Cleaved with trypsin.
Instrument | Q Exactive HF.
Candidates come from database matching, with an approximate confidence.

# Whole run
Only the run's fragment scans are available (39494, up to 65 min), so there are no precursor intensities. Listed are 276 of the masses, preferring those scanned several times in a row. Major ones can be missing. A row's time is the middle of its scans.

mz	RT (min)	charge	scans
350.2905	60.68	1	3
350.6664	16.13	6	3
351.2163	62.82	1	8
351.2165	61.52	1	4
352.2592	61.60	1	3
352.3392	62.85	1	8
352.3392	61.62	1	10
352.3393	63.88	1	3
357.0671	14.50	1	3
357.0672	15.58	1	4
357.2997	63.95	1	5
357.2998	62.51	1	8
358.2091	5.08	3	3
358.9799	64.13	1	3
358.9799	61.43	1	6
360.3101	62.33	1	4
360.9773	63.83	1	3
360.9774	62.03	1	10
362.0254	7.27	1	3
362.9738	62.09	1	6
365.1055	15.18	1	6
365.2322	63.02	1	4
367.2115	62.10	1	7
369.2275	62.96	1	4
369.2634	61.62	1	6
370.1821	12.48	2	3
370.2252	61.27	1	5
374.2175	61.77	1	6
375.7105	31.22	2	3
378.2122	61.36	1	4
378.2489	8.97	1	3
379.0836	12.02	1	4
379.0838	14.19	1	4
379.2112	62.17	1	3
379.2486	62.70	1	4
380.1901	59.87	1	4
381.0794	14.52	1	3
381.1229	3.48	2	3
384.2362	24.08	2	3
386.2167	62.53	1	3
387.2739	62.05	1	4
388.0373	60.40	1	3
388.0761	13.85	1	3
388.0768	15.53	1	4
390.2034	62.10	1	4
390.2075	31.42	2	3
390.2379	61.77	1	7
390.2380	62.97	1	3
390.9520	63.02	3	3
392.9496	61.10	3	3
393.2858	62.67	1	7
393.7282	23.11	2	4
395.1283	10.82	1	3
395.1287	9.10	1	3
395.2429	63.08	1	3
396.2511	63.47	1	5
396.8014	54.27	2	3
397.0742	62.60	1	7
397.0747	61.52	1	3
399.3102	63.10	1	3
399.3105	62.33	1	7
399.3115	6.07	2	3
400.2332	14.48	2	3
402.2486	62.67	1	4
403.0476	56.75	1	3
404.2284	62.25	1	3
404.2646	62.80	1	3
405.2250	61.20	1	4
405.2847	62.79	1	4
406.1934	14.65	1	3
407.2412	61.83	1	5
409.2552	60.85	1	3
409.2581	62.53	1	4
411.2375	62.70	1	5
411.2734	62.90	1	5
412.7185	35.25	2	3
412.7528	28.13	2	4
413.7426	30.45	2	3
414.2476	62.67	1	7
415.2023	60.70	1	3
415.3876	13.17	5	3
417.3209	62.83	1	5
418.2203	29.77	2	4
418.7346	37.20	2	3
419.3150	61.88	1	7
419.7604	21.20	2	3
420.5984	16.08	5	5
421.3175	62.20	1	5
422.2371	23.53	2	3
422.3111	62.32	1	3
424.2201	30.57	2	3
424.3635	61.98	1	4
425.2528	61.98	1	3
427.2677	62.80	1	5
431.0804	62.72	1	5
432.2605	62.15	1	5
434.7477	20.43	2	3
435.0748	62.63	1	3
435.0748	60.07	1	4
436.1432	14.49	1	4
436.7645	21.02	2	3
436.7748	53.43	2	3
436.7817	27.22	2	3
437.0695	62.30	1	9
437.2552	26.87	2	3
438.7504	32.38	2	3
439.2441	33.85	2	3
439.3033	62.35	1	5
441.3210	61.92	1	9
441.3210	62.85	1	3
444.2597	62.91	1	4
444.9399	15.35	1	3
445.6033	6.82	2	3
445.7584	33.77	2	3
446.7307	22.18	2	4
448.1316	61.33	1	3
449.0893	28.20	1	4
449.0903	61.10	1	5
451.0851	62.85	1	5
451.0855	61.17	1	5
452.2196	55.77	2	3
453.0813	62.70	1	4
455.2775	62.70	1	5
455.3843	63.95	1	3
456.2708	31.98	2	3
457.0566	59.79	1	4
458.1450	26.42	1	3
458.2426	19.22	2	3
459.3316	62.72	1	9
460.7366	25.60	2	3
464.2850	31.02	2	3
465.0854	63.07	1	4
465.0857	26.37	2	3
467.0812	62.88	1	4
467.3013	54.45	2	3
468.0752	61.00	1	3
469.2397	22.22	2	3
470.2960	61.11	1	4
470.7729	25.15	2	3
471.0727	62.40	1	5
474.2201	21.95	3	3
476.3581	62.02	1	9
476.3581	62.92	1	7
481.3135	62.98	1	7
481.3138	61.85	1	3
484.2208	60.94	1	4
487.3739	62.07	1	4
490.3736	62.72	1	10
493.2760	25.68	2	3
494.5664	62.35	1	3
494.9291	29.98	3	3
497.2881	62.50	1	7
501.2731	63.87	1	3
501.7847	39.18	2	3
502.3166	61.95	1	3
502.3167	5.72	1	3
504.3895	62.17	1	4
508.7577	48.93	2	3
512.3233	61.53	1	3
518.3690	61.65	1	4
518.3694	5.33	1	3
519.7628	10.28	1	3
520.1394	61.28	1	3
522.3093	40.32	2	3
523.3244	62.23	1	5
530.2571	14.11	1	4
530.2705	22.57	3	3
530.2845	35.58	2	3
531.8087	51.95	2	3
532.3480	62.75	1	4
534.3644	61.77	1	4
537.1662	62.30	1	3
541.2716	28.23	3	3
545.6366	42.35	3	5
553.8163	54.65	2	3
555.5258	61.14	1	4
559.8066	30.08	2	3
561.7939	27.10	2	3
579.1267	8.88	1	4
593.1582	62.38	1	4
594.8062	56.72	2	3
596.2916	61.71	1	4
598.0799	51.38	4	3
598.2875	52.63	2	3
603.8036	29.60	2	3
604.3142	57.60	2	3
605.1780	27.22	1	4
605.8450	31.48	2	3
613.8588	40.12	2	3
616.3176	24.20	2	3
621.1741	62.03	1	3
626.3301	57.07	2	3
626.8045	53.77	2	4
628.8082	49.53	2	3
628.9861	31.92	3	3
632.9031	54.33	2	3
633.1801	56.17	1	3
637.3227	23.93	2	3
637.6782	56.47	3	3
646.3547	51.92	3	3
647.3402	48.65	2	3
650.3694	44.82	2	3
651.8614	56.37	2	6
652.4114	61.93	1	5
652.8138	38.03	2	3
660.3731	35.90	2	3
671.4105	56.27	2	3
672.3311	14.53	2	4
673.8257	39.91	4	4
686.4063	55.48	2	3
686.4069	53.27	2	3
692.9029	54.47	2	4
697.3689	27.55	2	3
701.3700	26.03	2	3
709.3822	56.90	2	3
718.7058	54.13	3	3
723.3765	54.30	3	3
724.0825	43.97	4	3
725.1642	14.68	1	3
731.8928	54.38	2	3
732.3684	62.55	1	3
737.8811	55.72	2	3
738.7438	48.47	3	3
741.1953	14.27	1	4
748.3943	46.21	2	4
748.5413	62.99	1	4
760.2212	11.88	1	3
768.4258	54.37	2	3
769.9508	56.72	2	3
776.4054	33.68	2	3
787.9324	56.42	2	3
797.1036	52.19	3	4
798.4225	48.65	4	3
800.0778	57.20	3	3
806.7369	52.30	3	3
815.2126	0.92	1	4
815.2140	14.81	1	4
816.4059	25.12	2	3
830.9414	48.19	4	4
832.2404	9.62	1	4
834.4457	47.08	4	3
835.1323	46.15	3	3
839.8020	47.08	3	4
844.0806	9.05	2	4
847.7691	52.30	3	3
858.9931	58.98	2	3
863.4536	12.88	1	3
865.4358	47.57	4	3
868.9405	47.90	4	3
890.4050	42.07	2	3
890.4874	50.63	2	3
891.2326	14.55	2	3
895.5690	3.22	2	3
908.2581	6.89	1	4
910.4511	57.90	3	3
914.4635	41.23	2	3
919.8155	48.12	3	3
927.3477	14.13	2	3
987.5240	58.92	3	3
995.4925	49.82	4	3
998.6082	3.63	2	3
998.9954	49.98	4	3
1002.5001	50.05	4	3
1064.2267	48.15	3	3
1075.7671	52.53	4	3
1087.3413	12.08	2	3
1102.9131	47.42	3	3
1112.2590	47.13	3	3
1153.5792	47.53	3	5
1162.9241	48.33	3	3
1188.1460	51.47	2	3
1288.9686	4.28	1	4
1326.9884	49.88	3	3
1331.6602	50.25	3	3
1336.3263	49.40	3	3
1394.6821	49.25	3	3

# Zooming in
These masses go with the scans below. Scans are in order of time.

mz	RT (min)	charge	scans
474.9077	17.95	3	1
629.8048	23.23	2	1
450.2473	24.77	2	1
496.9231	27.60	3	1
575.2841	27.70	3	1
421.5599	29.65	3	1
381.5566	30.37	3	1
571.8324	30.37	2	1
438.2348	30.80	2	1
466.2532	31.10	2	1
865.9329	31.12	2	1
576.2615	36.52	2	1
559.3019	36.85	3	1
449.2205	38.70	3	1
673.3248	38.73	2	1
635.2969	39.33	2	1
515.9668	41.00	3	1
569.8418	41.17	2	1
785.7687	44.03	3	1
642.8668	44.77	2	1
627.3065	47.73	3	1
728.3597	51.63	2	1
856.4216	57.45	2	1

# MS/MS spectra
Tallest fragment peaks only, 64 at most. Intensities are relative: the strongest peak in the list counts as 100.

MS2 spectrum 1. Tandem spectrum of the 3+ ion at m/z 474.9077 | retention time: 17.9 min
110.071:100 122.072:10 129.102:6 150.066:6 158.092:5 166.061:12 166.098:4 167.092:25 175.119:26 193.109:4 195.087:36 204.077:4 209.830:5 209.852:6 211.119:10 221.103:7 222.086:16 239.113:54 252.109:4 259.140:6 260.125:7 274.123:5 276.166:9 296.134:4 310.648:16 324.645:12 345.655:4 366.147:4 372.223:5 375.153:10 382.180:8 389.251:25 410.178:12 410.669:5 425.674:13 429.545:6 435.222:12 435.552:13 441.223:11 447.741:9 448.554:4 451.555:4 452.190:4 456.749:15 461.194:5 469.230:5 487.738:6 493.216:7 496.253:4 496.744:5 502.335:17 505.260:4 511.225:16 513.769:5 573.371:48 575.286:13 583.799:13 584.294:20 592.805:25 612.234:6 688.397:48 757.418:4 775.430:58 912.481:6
Assigned peaks:
y_1 175.119
y_2 276.166
y_3 389.251
y_4 502.335
y_5 573.371
y_6 688.397
y_7 775.430
y_8 912.481
y_8(2+) 456.749
y_9(2+) 513.769
y_11(2+) 592.805
y_12(3+) 441.223
b_2 239.113
b_3 296.134
b_5 511.225
b_6(2+) 324.645
b_8(2+) 425.674
b_9(2+) 461.194
y_1-17 158.092
y_2-17 259.140
y_3-17 372.223
y_7-18 757.418
y_8-18(2+) 447.741
y_9-17(2+) 505.260
y_11-18(2+) 583.799
y_11-17(2+) 584.294
b_2-18 221.103
b_5-18 493.216
b_9-18(2+) 452.190
a_2 211.119
precursor-17(3+) 469.230
int HG-28 167.092
int HG 195.087
int NH 252.109
int HGTN 410.178
Imm-H 110.071
Leading candidate: THGTNHSDAILTR (confidence 99%)

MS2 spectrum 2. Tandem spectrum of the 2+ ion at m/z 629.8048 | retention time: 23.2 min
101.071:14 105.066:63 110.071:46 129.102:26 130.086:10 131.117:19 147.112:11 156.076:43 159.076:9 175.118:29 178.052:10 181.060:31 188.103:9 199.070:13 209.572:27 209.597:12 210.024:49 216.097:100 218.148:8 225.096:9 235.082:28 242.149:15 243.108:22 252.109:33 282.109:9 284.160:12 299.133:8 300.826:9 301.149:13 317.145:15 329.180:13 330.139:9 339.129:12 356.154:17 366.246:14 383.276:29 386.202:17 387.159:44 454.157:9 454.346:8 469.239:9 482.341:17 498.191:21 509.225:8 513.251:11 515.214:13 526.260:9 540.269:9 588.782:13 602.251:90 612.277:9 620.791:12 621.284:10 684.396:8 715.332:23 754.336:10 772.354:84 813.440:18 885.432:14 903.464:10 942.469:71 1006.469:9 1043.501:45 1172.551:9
Assigned peaks:
y_1 156.076
y_2 243.108
y_3 330.139
y_4 387.159
y_5 515.214
y_6 602.251
y_7 715.332
y_8 772.354
y_9 885.432
y_10 942.469
y_11 1043.501
b_2 216.097
b_3 317.145
y_2-18 225.096
y_5-17 498.191
y_8-18 754.336
y_11-18(2+) 513.251
b_2-17 199.070
b_3-18 299.133
b_4-18 356.154
b_5-18 469.239
b_6-18 526.260
a_2 188.103
precursor-18(2+) 620.791
precursor-17(2+) 621.284
int TG 159.076
int ISQ 329.180
int GISQ 386.202
Imm-Q 101.071
Imm-H 110.071
Leading candidate: SQTGLGISQGSSH (confidence 99%)

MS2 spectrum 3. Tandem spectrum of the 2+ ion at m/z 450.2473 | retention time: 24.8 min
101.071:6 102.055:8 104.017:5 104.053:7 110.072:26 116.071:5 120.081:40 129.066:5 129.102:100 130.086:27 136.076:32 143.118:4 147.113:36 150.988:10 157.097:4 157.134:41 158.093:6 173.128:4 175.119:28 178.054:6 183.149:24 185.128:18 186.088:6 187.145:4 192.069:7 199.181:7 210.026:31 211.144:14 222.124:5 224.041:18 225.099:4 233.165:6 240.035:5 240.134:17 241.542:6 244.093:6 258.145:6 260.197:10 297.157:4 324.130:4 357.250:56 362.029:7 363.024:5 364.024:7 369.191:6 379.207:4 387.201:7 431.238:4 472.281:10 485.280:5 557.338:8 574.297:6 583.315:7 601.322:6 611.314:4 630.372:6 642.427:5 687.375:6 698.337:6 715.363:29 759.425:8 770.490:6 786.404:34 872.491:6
Assigned peaks:
y_1 147.113
y_2 260.197
y_3 357.250
y_4 472.281
y_5 601.322
y_6 715.363
y_7 786.404
b_2 185.128
y_1-18 129.102
y_1-17 130.086
y_5-18 583.315
y_6-17 698.337
a_2 157.134
Imm-E 102.055
Leading candidate: LANEDPLK (confidence 99%)

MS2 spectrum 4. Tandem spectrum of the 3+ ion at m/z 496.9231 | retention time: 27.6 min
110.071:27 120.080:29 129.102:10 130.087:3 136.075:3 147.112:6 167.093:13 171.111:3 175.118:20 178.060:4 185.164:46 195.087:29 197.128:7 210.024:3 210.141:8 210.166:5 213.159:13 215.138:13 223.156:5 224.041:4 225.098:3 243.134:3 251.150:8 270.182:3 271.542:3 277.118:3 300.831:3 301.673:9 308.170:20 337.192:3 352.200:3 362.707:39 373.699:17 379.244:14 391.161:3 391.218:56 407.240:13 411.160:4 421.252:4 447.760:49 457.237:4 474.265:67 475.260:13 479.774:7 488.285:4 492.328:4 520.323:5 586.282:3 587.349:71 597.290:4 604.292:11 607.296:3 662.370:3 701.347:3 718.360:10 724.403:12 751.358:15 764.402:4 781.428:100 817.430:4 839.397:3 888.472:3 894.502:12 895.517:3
Assigned peaks:
y_1 147.112
y_6 662.370
b_2 225.098
b_4 411.160
y_1-18 129.102
y_1-17 130.087
y_7-17(2+) 373.699
y_9-18(2+) 474.265
Imm-H 110.071
Leading candidate: SHDALTTTTLSVDK (confidence 90%)
Likely also present: VLGHLGLER, charge 2, m/z 497.30; its peaks: y_1 175.118, b_2 213.159, b_3 270.182, b_4 407.240, b_5 520.323, y_5 587.349, y_7 781.428

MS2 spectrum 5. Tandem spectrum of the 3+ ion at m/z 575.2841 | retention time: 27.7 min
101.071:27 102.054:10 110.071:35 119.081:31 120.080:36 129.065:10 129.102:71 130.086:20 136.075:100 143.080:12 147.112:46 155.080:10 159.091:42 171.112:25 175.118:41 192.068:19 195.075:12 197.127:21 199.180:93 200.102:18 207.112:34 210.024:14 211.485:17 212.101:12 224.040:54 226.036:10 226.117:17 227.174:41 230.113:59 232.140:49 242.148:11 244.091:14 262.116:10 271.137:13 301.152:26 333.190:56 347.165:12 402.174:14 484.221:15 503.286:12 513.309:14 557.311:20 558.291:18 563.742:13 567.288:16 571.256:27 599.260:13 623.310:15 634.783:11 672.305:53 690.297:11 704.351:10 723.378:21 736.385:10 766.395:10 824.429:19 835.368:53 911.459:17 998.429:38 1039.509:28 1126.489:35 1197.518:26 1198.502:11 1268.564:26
Assigned peaks:
y_1 175.118
y_2 232.140
y_3 347.165
y_4 484.221
y_5 571.256
y_6 672.305
y_7 835.368
y_8 998.429
y_10 1126.489
y_10(2+) 563.742
y_11 1197.518
y_11(2+) 599.260
y_12 1268.564
y_12(2+) 634.783
b_2 227.174
y_13-17(2+) 690.297
a_2 199.180
int AG 129.065
int AA 143.080
int QA 200.102
int TQ-18 212.101
int TQ 230.113
int QAA 271.137
int TQA 301.152
Imm-Q 101.071
Imm-H 110.071
Imm-Y 136.075
Leading candidate: IITQAAGAYYTSHDGR (confidence 99%)

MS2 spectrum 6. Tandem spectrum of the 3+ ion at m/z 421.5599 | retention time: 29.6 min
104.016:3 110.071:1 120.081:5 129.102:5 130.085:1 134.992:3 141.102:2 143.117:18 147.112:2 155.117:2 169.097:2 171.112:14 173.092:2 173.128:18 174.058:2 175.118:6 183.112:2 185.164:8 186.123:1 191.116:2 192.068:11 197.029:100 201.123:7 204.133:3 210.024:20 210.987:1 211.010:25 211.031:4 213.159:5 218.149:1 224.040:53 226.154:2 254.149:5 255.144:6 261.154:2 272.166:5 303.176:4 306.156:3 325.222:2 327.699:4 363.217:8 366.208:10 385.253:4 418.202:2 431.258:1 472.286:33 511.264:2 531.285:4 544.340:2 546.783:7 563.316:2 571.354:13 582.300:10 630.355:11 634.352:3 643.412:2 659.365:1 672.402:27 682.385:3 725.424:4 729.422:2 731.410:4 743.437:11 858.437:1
Assigned peaks:
y_1 175.118
y_2 306.156
y_8(2+) 511.264
y_9(2+) 546.783
y_10(2+) 582.300
b_2 171.112
b_7 731.410
b_7(2+) 366.208
a_2 143.117
Imm-F 120.081
Leading candidate: VAAFSVRPEMR (confidence 70%); else something else (confidence 30%)
Likely also present: VATVSLPR, charge 2, m/z 421.76; its peaks: y_3 385.253, y_4 472.286, y_5 571.354, y_6 672.402, y_7 743.437

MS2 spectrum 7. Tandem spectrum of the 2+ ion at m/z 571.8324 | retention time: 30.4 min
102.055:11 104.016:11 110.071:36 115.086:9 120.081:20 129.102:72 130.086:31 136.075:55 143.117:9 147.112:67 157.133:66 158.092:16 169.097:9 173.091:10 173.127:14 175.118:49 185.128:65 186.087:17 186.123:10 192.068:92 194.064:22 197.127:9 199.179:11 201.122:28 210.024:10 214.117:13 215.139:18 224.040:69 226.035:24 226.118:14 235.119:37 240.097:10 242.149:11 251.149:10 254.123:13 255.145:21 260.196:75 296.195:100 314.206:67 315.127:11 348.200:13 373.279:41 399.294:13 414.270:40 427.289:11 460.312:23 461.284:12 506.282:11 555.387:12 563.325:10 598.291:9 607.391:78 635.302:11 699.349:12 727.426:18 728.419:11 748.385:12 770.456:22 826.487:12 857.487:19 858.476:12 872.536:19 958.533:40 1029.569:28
Assigned peaks:
y_1 147.112
y_2 260.196
y_3 373.279
y_5 607.391
y_6 770.456
y_7 857.487
y_8 958.533
y_9 1029.569
b_2 185.128
y_1-18 129.102
y_1-17 130.086
y_9-18(2+) 506.282
a_2 157.133
int PHL 348.200
int PHLL 461.284
Imm-H 110.071
Imm-Y 136.075
Leading candidate: IATSYPHLLK (confidence 65%); else IATSYPHILK (confidence 35%)
Mass alone cannot separate the I and L versions.

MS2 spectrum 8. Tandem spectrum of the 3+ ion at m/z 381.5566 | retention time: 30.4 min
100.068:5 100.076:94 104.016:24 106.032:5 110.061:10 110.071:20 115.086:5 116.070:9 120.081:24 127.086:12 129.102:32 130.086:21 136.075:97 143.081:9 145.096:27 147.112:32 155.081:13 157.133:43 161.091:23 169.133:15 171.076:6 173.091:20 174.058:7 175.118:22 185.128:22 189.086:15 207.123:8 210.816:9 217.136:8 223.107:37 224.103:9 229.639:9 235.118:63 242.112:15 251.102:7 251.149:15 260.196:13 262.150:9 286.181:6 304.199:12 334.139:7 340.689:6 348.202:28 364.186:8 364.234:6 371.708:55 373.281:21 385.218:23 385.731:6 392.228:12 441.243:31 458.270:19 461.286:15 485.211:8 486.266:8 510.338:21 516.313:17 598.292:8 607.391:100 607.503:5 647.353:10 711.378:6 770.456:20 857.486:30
Assigned peaks:
y_1 147.112
y_2 260.196
y_3 373.281
y_4 510.338
y_5 607.391
y_5(2+) 304.199
y_6 770.456
y_6(2+) 385.731
y_7 857.486
b_2 185.128
y_1-18 129.102
y_1-17 130.086
a_2 157.133
int PHL 348.202
int HLL 364.234
int PHLL 461.286
int SYPH 485.211
Imm-H 110.071
Imm-Y 136.075
Leading candidate: IATSYPHLLK (confidence 65%); else IATSYPHILK (confidence 35%)
Mass alone cannot separate the I and L versions.

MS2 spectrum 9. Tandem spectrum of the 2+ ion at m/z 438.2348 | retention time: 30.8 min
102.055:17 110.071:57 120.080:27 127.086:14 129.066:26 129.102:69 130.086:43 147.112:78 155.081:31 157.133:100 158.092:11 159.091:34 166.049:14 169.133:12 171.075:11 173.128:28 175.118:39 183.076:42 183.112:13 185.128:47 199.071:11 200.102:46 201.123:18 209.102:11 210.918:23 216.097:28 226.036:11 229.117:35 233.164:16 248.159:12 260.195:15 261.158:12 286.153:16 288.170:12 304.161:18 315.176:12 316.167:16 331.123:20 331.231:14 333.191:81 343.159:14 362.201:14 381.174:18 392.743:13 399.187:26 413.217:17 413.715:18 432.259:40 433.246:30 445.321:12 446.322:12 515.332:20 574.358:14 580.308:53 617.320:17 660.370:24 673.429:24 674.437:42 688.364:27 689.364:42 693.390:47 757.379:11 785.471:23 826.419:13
Assigned peaks:
y_1 147.112
y_2 333.191
y_3 432.259
y_5 660.370
b_2 216.097
b_3 331.123
y_1-18 129.102
y_1-17 130.086
y_2-17 316.167
y_6-17 757.379
b_2-17 199.071
int NDI 343.159
Imm-W 159.091
Leading candidate: TNDIVWK (confidence 99%)

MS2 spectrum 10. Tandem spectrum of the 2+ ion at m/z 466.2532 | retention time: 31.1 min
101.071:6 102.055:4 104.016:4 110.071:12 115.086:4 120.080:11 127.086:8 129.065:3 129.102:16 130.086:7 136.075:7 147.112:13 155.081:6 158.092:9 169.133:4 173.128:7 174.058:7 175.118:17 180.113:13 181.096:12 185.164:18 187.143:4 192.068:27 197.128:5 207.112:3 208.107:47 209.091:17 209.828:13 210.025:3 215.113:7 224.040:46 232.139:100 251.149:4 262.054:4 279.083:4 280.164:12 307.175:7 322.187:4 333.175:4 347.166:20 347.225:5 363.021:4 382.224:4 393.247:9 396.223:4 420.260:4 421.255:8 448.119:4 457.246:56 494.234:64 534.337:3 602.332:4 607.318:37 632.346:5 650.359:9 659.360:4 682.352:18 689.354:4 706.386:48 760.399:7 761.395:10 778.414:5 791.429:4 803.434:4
Assigned peaks:
y_1 175.118
y_2 232.139
y_3 347.166
y_4 494.234
y_5 607.318
y_6 706.386
y_7 803.434
y_1-17 158.092
y_2-17 215.113
y_6-17 689.354
b_2-18 208.107
b_2-17 209.091
b_3-18 307.175
b_4-18 420.260
b_6-18 682.352
a_1 101.071
precursor-18(2+) 457.246
int PV-28 169.133
int PV 197.128
Imm-F 120.080
Leading candidate: QPVIFDGR (confidence 99%)

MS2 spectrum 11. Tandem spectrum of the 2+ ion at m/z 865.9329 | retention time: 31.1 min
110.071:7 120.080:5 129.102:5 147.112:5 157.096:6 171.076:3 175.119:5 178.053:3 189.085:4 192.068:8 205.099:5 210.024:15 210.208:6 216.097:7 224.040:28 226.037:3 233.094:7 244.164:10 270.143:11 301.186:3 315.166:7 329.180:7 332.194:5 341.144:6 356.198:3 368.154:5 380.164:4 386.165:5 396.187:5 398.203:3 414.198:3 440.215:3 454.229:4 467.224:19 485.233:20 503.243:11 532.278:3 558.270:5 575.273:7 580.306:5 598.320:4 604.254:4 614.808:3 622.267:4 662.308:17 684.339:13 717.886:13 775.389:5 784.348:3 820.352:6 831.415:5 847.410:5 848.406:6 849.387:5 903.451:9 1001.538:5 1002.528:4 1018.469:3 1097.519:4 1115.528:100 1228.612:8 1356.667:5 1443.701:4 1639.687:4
Assigned peaks:
y_1 147.112
y_4 332.194
y_7 575.273
y_8 662.308
y_9 775.389
y_10 903.451
y_11 1018.469
y_12 1115.528
y_12(2+) 558.270
y_13 1228.612
y_13(2+) 614.808
y_15 1356.667
y_16 1443.701
b_2 189.085
b_6 503.243
y_1-18 129.102
y_4-17 315.166
y_12-18 1097.519
b_2-18 171.076
b_3-18 270.143
b_5-18 414.198
b_6-18 485.233
b_7-18 598.320
int SGA 216.097
int QIS 329.180
int PDQ 341.144
int IPDQ 454.229
Leading candidate: STVSGAIPDQISGGEGGAK (confidence 99%)

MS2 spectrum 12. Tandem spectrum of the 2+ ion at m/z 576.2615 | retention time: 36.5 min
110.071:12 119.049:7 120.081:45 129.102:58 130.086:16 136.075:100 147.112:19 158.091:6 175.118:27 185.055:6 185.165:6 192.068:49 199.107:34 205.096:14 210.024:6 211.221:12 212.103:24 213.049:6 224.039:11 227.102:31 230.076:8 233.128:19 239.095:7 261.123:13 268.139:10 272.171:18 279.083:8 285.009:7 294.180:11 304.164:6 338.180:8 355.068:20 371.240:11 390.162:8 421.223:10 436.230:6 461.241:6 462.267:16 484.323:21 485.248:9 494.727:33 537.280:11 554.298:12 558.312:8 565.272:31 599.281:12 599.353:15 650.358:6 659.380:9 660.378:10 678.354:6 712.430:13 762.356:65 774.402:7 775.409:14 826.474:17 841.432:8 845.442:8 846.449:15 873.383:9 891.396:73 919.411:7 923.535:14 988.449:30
Assigned peaks:
y_1 175.118
y_2 338.180
y_3 485.248
y_5 762.356
y_6 891.396
y_7 988.449
y_7(2+) 494.727
b_2 261.123
b_3 390.162
y_1-17 158.091
y_6-18 873.383
a_2 233.128
Imm-F 120.081
Imm-Y 136.075
Leading candidate: YPEYNFYR (confidence 99%)
Likely also present: DNPNLDIVPR, charge 2, m/z 576.80; its peaks: b_2 230.076, y_2 272.171, y_3 371.240, y_4 484.323, y_5 599.353, y_6 712.430, y_7 826.474

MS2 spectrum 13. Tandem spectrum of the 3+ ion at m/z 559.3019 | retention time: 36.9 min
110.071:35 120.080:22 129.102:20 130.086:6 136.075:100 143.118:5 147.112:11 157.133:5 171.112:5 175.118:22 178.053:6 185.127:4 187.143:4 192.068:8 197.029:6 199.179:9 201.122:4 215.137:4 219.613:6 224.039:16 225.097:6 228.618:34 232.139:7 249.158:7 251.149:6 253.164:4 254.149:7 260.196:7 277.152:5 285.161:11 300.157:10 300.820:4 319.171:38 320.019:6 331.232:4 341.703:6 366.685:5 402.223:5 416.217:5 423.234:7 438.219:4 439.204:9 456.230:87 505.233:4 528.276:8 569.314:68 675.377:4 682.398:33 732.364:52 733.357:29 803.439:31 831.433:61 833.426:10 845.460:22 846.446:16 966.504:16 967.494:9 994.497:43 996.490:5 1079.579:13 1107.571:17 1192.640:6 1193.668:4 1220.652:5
Assigned peaks:
y_1 175.118
y_2 232.139
y_3 319.171
y_4 456.230
y_4(2+) 228.618
y_5 569.314
y_5(2+) 285.161
y_6 682.398
y_6(2+) 341.703
y_7 845.460
y_7(2+) 423.234
b_4 528.276
b_6 732.364
b_6(2+) 366.685
b_7 831.433
b_7(2+) 416.217
b_8 994.497
b_9 1107.571
b_10 1220.652
y_4-18 438.219
y_4-17 439.204
y_4-18(2+) 219.613
b_2-17 253.164
a_7 803.439
a_8 966.504
a_9 1079.579
int HS 225.097
int YL-28 249.158
int IH 251.149
int YL 277.152
Imm-H 110.071
Imm-F 120.080
Imm-Y 136.075
Leading candidate: LREEFGVYLIHSGR (confidence 99%)

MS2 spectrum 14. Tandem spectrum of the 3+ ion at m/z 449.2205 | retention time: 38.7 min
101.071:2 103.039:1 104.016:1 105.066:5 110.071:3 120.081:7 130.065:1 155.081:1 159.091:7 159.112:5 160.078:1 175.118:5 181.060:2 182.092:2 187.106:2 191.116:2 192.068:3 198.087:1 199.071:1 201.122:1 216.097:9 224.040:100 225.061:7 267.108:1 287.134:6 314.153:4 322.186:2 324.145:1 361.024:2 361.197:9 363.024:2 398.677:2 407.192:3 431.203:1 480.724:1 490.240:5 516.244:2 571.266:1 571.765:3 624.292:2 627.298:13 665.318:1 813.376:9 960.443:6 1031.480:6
Assigned peaks:
y_1 175.118
y_2 361.197
y_3 490.240
y_4 627.298
y_4(2+) 314.153
y_5 813.376
y_5(2+) 407.192
y_6 960.443
y_6(2+) 480.724
y_7 1031.480
y_7(2+) 516.244
b_2 187.106
y_5-17(2+) 398.677
y_8-18(2+) 571.266
y_8-17(2+) 571.765
a_2 159.112
int SQA 287.134
Imm-Q 101.071
Imm-H 110.071
Imm-F 120.081
Imm-W 159.091
Leading candidate: VSQAFWHEWR (confidence 99%)

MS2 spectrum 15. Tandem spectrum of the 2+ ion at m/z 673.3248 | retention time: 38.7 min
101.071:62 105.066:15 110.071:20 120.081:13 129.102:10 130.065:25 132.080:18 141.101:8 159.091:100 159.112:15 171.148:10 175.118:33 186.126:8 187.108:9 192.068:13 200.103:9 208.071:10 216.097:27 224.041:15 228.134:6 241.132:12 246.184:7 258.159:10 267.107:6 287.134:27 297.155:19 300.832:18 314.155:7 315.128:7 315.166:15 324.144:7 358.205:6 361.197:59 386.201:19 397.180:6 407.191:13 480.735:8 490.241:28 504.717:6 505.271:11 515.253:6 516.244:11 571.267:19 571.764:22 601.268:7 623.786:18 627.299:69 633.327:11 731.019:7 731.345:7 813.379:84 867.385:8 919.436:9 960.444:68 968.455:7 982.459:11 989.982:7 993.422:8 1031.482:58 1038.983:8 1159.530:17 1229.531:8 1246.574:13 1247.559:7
The same neutral mass as scan 14, at another charge and at about the same time. Recurring here: scan 14's y_2, y_3, y_4, y_5, y_5(2+), y_6, y_7 and y_7(2+).
Assigned peaks:
y_1 175.118
y_2 361.197
y_3 490.241
y_4 627.299
y_5 813.379
y_5(2+) 407.191
y_6 960.444
y_7 1031.482
y_7(2+) 516.244
y_8 1159.530
y_9 1246.574
y_9(2+) 623.786
b_2 187.108
b_3 315.166
b_4 386.201
y_8-18(2+) 571.267
y_8-17(2+) 571.764
y_9-17 1229.531
b_3-18 297.155
b_5-18 515.253
a_2 159.112
a_4 358.205
int QA 200.103
int SQ 216.097
int HE 267.107
int SQA 287.134
int WH 324.144
Imm-Q 101.071
Imm-H 110.071
Imm-F 120.081
Imm-W 159.091
Leading candidate: VSQAFWHEWR (confidence 99%)

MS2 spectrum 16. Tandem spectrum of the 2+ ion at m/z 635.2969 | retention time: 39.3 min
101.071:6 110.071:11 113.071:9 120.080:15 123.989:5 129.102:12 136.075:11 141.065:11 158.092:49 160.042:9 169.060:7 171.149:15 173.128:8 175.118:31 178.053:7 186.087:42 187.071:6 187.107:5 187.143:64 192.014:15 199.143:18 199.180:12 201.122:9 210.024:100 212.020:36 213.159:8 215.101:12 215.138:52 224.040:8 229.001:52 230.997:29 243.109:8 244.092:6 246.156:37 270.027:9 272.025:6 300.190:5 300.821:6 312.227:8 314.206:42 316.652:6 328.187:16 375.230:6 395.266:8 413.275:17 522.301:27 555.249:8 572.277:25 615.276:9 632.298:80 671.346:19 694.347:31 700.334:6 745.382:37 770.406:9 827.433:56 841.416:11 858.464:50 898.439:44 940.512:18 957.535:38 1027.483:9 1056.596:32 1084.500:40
Assigned peaks:
y_1 175.118
y_3 375.230
y_4 522.301
y_6 694.347
y_7 841.416
y_8 898.439
y_9 1027.483
y_10 1084.500
b_2 186.087
b_3 243.109
b_2-17 169.060
a_2 158.092
int GEG 244.092
Imm-F 120.080
Leading candidate: NAGEGFGDFTVR (confidence 99%)
Likely also present: TIVVILPSSGER, charge 2, m/z 635.87; its peaks: b_2 215.138, b_3 314.206, b_4 413.275, y_6 632.298, y_7 745.382, y_8 858.464, y_9 957.535, y_10 1056.596

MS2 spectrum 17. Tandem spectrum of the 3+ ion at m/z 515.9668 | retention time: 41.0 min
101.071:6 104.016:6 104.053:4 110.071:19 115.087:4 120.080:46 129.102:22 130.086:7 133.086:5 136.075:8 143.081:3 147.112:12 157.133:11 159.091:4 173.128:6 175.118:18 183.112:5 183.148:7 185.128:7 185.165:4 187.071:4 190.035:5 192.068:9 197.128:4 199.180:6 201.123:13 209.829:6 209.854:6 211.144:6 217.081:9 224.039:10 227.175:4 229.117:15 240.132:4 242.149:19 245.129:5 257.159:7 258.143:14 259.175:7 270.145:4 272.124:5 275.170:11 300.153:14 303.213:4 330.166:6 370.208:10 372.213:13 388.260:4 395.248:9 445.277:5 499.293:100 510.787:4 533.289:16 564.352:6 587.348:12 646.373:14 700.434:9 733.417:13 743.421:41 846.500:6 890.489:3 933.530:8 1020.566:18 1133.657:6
Assigned peaks:
y_1 175.118
y_2 303.213
y_6 733.417
y_7 846.500
y_8 933.530
y_9 1020.566
y_9(2+) 510.787
y_10 1133.657
b_2 229.117
b_3 300.153
a_2 201.123
Leading candidate: IDAIISSLSITEKR (confidence 99%)

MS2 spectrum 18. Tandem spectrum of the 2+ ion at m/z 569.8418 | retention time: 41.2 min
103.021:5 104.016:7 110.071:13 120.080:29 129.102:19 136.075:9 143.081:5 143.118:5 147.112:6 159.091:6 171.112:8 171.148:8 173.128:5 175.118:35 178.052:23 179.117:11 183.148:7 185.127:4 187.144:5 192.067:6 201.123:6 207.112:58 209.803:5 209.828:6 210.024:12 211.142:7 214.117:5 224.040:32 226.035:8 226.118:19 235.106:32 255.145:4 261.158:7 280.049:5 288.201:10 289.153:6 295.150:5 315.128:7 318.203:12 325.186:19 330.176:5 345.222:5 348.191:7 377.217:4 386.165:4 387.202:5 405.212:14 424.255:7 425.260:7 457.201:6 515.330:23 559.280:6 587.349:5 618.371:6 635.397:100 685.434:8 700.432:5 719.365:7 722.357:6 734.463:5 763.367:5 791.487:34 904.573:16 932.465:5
Assigned peaks:
y_1 175.118
y_3 425.260
y_5 635.397
y_5(2+) 318.203
y_6 734.463
y_7 791.487
y_8 904.573
b_2 235.106
b_3 348.191
b_4 405.212
y_2-17 295.150
y_5-17 618.371
b_3-18 330.176
b_4-18 387.202
a_2 207.112
a_4 377.217
int LG-28 143.118
int LG 171.112
int PI-28 183.148
int PI 211.142
int FL 261.158
Imm-H 110.071
Imm-F 120.080
Leading candidate: SFLGVPIIHR (confidence 99%)

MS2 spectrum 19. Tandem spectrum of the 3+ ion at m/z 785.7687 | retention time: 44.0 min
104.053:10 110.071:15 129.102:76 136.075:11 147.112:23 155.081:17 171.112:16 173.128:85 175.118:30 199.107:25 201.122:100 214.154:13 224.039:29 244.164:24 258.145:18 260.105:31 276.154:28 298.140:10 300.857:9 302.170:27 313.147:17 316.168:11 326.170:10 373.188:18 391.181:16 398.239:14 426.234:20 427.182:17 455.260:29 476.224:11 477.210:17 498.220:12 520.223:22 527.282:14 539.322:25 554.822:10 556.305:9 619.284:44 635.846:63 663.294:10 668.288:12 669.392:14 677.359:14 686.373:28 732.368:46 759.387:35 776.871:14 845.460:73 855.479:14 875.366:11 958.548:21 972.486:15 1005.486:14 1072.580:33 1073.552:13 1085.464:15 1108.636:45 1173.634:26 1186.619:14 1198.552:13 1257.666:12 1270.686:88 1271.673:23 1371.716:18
Assigned peaks:
y_1 147.112
y_2 244.164
y_4 455.260
y_5 556.305
y_6 669.392
y_8 855.479
y_11 1108.636
y_11(2+) 554.822
b_8 1005.486
y_1-18 129.102
b_4-18 476.224
b_4-17 477.210
b_5-17 663.294
b_7-17 875.366
a_2 214.154
Imm-H 110.071
Leading candidate: QIHDWPDLIKPGVSVITPNPK at M+1 (confidence 45%); else QIHDWPDLLKPGVSVITPNPK at M+1 (confidence 45%)
Mass alone cannot separate the I and L versions.

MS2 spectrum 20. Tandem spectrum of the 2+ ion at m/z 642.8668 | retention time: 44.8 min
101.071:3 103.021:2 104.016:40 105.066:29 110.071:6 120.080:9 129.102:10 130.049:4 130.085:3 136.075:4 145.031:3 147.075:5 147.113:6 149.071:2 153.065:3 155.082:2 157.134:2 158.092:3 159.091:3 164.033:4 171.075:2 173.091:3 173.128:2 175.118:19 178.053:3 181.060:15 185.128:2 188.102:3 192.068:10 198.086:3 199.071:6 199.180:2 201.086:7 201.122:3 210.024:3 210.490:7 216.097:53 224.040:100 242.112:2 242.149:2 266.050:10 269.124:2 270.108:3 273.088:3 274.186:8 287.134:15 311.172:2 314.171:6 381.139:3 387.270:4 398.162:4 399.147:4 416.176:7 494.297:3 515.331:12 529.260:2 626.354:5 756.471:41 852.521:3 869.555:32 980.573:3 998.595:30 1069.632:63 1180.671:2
Assigned peaks:
y_1 175.118
y_2 274.186
y_3 387.270
y_4 515.331
y_6 756.471
y_7 869.555
y_8 998.595
y_9 1069.632
b_2 216.097
b_3 287.134
b_4 416.176
b_5 529.260
y_1-17 158.092
y_5-17 626.354
y_7-17 852.521
y_10-17 1180.671
b_2-18 198.086
b_2-17 199.071
b_3-18 269.124
b_3-17 270.108
b_4-18 398.162
b_4-17 399.147
a_2 188.102
int AE-28 173.091
int AE 201.086
int LQ 242.149
int AEL 314.171
Imm-Q 101.071
Leading candidate: SQAELLQQLVR (confidence 99%)

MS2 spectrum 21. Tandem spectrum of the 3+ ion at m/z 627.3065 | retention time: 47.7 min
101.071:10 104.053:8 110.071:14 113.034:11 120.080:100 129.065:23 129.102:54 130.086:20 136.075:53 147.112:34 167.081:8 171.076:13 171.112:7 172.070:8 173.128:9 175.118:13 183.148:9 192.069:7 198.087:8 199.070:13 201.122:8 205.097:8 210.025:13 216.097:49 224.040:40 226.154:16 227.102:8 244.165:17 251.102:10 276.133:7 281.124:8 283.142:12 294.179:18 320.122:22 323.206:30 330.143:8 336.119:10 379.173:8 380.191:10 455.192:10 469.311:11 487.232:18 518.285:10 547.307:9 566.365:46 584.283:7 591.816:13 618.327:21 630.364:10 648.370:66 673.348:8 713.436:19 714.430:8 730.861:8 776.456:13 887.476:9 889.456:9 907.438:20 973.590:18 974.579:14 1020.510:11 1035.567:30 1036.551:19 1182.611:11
Assigned peaks:
y_1 147.112
y_2 294.179
y_6 648.370
y_7 776.456
y_10 1035.567
y_10(2+) 518.285
y_11 1182.611
y_11(2+) 591.816
y_12(2+) 673.348
y_13(2+) 730.861
b_2 216.097
y_1-18 129.102
y_1-17 130.086
y_6-18 630.364
b_2-18 198.087
b_2-17 199.070
int GA-28 101.071
int GA 129.065
int TV-28 173.128
int TV 201.122
int FG 205.097
int KP 226.154
int FGA 276.133
int FGD 320.122
int GDY 336.119
Imm-M 104.053
Imm-F 120.080
Imm-Y 136.075
Leading candidate: TNFGDYFGAMKPGTVFK (confidence 99%)

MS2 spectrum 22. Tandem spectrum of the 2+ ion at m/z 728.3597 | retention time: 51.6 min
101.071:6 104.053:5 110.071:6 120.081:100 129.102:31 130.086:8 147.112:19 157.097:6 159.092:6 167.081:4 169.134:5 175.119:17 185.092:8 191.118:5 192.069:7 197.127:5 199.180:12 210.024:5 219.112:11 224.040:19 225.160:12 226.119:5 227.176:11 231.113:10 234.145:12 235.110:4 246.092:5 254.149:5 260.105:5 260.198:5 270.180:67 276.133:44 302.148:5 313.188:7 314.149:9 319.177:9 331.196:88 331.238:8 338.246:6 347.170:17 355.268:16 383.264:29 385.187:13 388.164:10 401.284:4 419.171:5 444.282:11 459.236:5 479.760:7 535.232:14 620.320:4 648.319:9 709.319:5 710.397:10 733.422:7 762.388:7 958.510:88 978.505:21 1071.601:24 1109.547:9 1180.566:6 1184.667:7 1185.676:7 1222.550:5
Assigned peaks:
y_1 147.112
y_2 234.145
y_3 331.196
y_4 444.282
y_7 733.422
y_10 978.505
y_11 1109.547
b_3 276.133
b_4 347.170
b_6 535.232
y_1-18 129.102
y_1-17 130.086
y_3-18 313.188
a_2 101.071
a_4 319.177
int MGG 246.092
int AMG 260.105
Imm-M 104.053
Imm-F 120.081
Leading candidate: GAFAMGGMAAFIPSK (confidence 99%)
Likely also present: GVIILPVNTLMQR, charge 2, m/z 727.43; its peaks: b_2 157.097, y_1 175.119, b_3 270.180, b_4 383.264, y_6 762.388, y_8 958.510, y_9 1071.601

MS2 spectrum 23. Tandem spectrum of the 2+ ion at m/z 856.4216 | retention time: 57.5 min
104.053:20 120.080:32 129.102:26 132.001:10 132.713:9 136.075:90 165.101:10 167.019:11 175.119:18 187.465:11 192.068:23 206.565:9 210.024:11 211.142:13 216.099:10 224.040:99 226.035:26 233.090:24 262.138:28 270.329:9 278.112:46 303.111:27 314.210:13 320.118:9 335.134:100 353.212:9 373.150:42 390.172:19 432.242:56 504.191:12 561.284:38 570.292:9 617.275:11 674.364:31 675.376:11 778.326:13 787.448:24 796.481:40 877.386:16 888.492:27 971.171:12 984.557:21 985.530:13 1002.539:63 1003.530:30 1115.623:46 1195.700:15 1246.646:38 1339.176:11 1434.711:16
Assigned peaks:
y_2 262.138
y_4 432.242
y_5 561.284
y_6 674.364
y_7 787.448
y_8 888.492
y_9 1002.539
y_10 1115.623
y_11 1246.646
y_13 1434.711
b_2 278.112
b_3 335.134
y_1-18 129.102
y_9-17 985.530
int NGM 303.111
Imm-M 104.053
Imm-Y 136.075
Leading candidate: YNGMMINTLIEGLDK (confidence 99%)

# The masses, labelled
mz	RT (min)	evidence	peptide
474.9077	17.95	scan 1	THGTNHSDAILTR
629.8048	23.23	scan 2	SQTGLGISQGSSH
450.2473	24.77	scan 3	LANEDPLK
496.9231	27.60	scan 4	SHDALTTTTLSVDK
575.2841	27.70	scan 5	IITQAAGAYYTSHDGR
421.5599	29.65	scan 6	VAAFSVRPEMR (uncertain)
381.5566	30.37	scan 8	IATSYPHLLK (I or L uncertain)
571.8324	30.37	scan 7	IATSYPHLLK (I or L uncertain)
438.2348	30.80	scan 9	TNDIVWK
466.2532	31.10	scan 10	QPVIFDGR
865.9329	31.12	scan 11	STVSGAIPDQISGGEGGAK
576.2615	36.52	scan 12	YPEYNFYR
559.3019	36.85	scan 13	LREEFGVYLIHSGR
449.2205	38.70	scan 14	VSQAFWHEWR
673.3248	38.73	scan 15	VSQAFWHEWR
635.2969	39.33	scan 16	NAGEGFGDFTVR
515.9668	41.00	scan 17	IDAIISSLSITEKR
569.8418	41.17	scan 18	SFLGVPIIHR
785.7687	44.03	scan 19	QIHDWPDLIKPGVSVITPNPK at M+1 (I or L uncertain)
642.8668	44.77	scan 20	SQAELLQQLVR
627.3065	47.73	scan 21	TNFGDYFGAMKPGTVFK
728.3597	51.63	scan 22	GAFAMGGMAAFIPSK
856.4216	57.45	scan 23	YNGMMINTLIEGLDK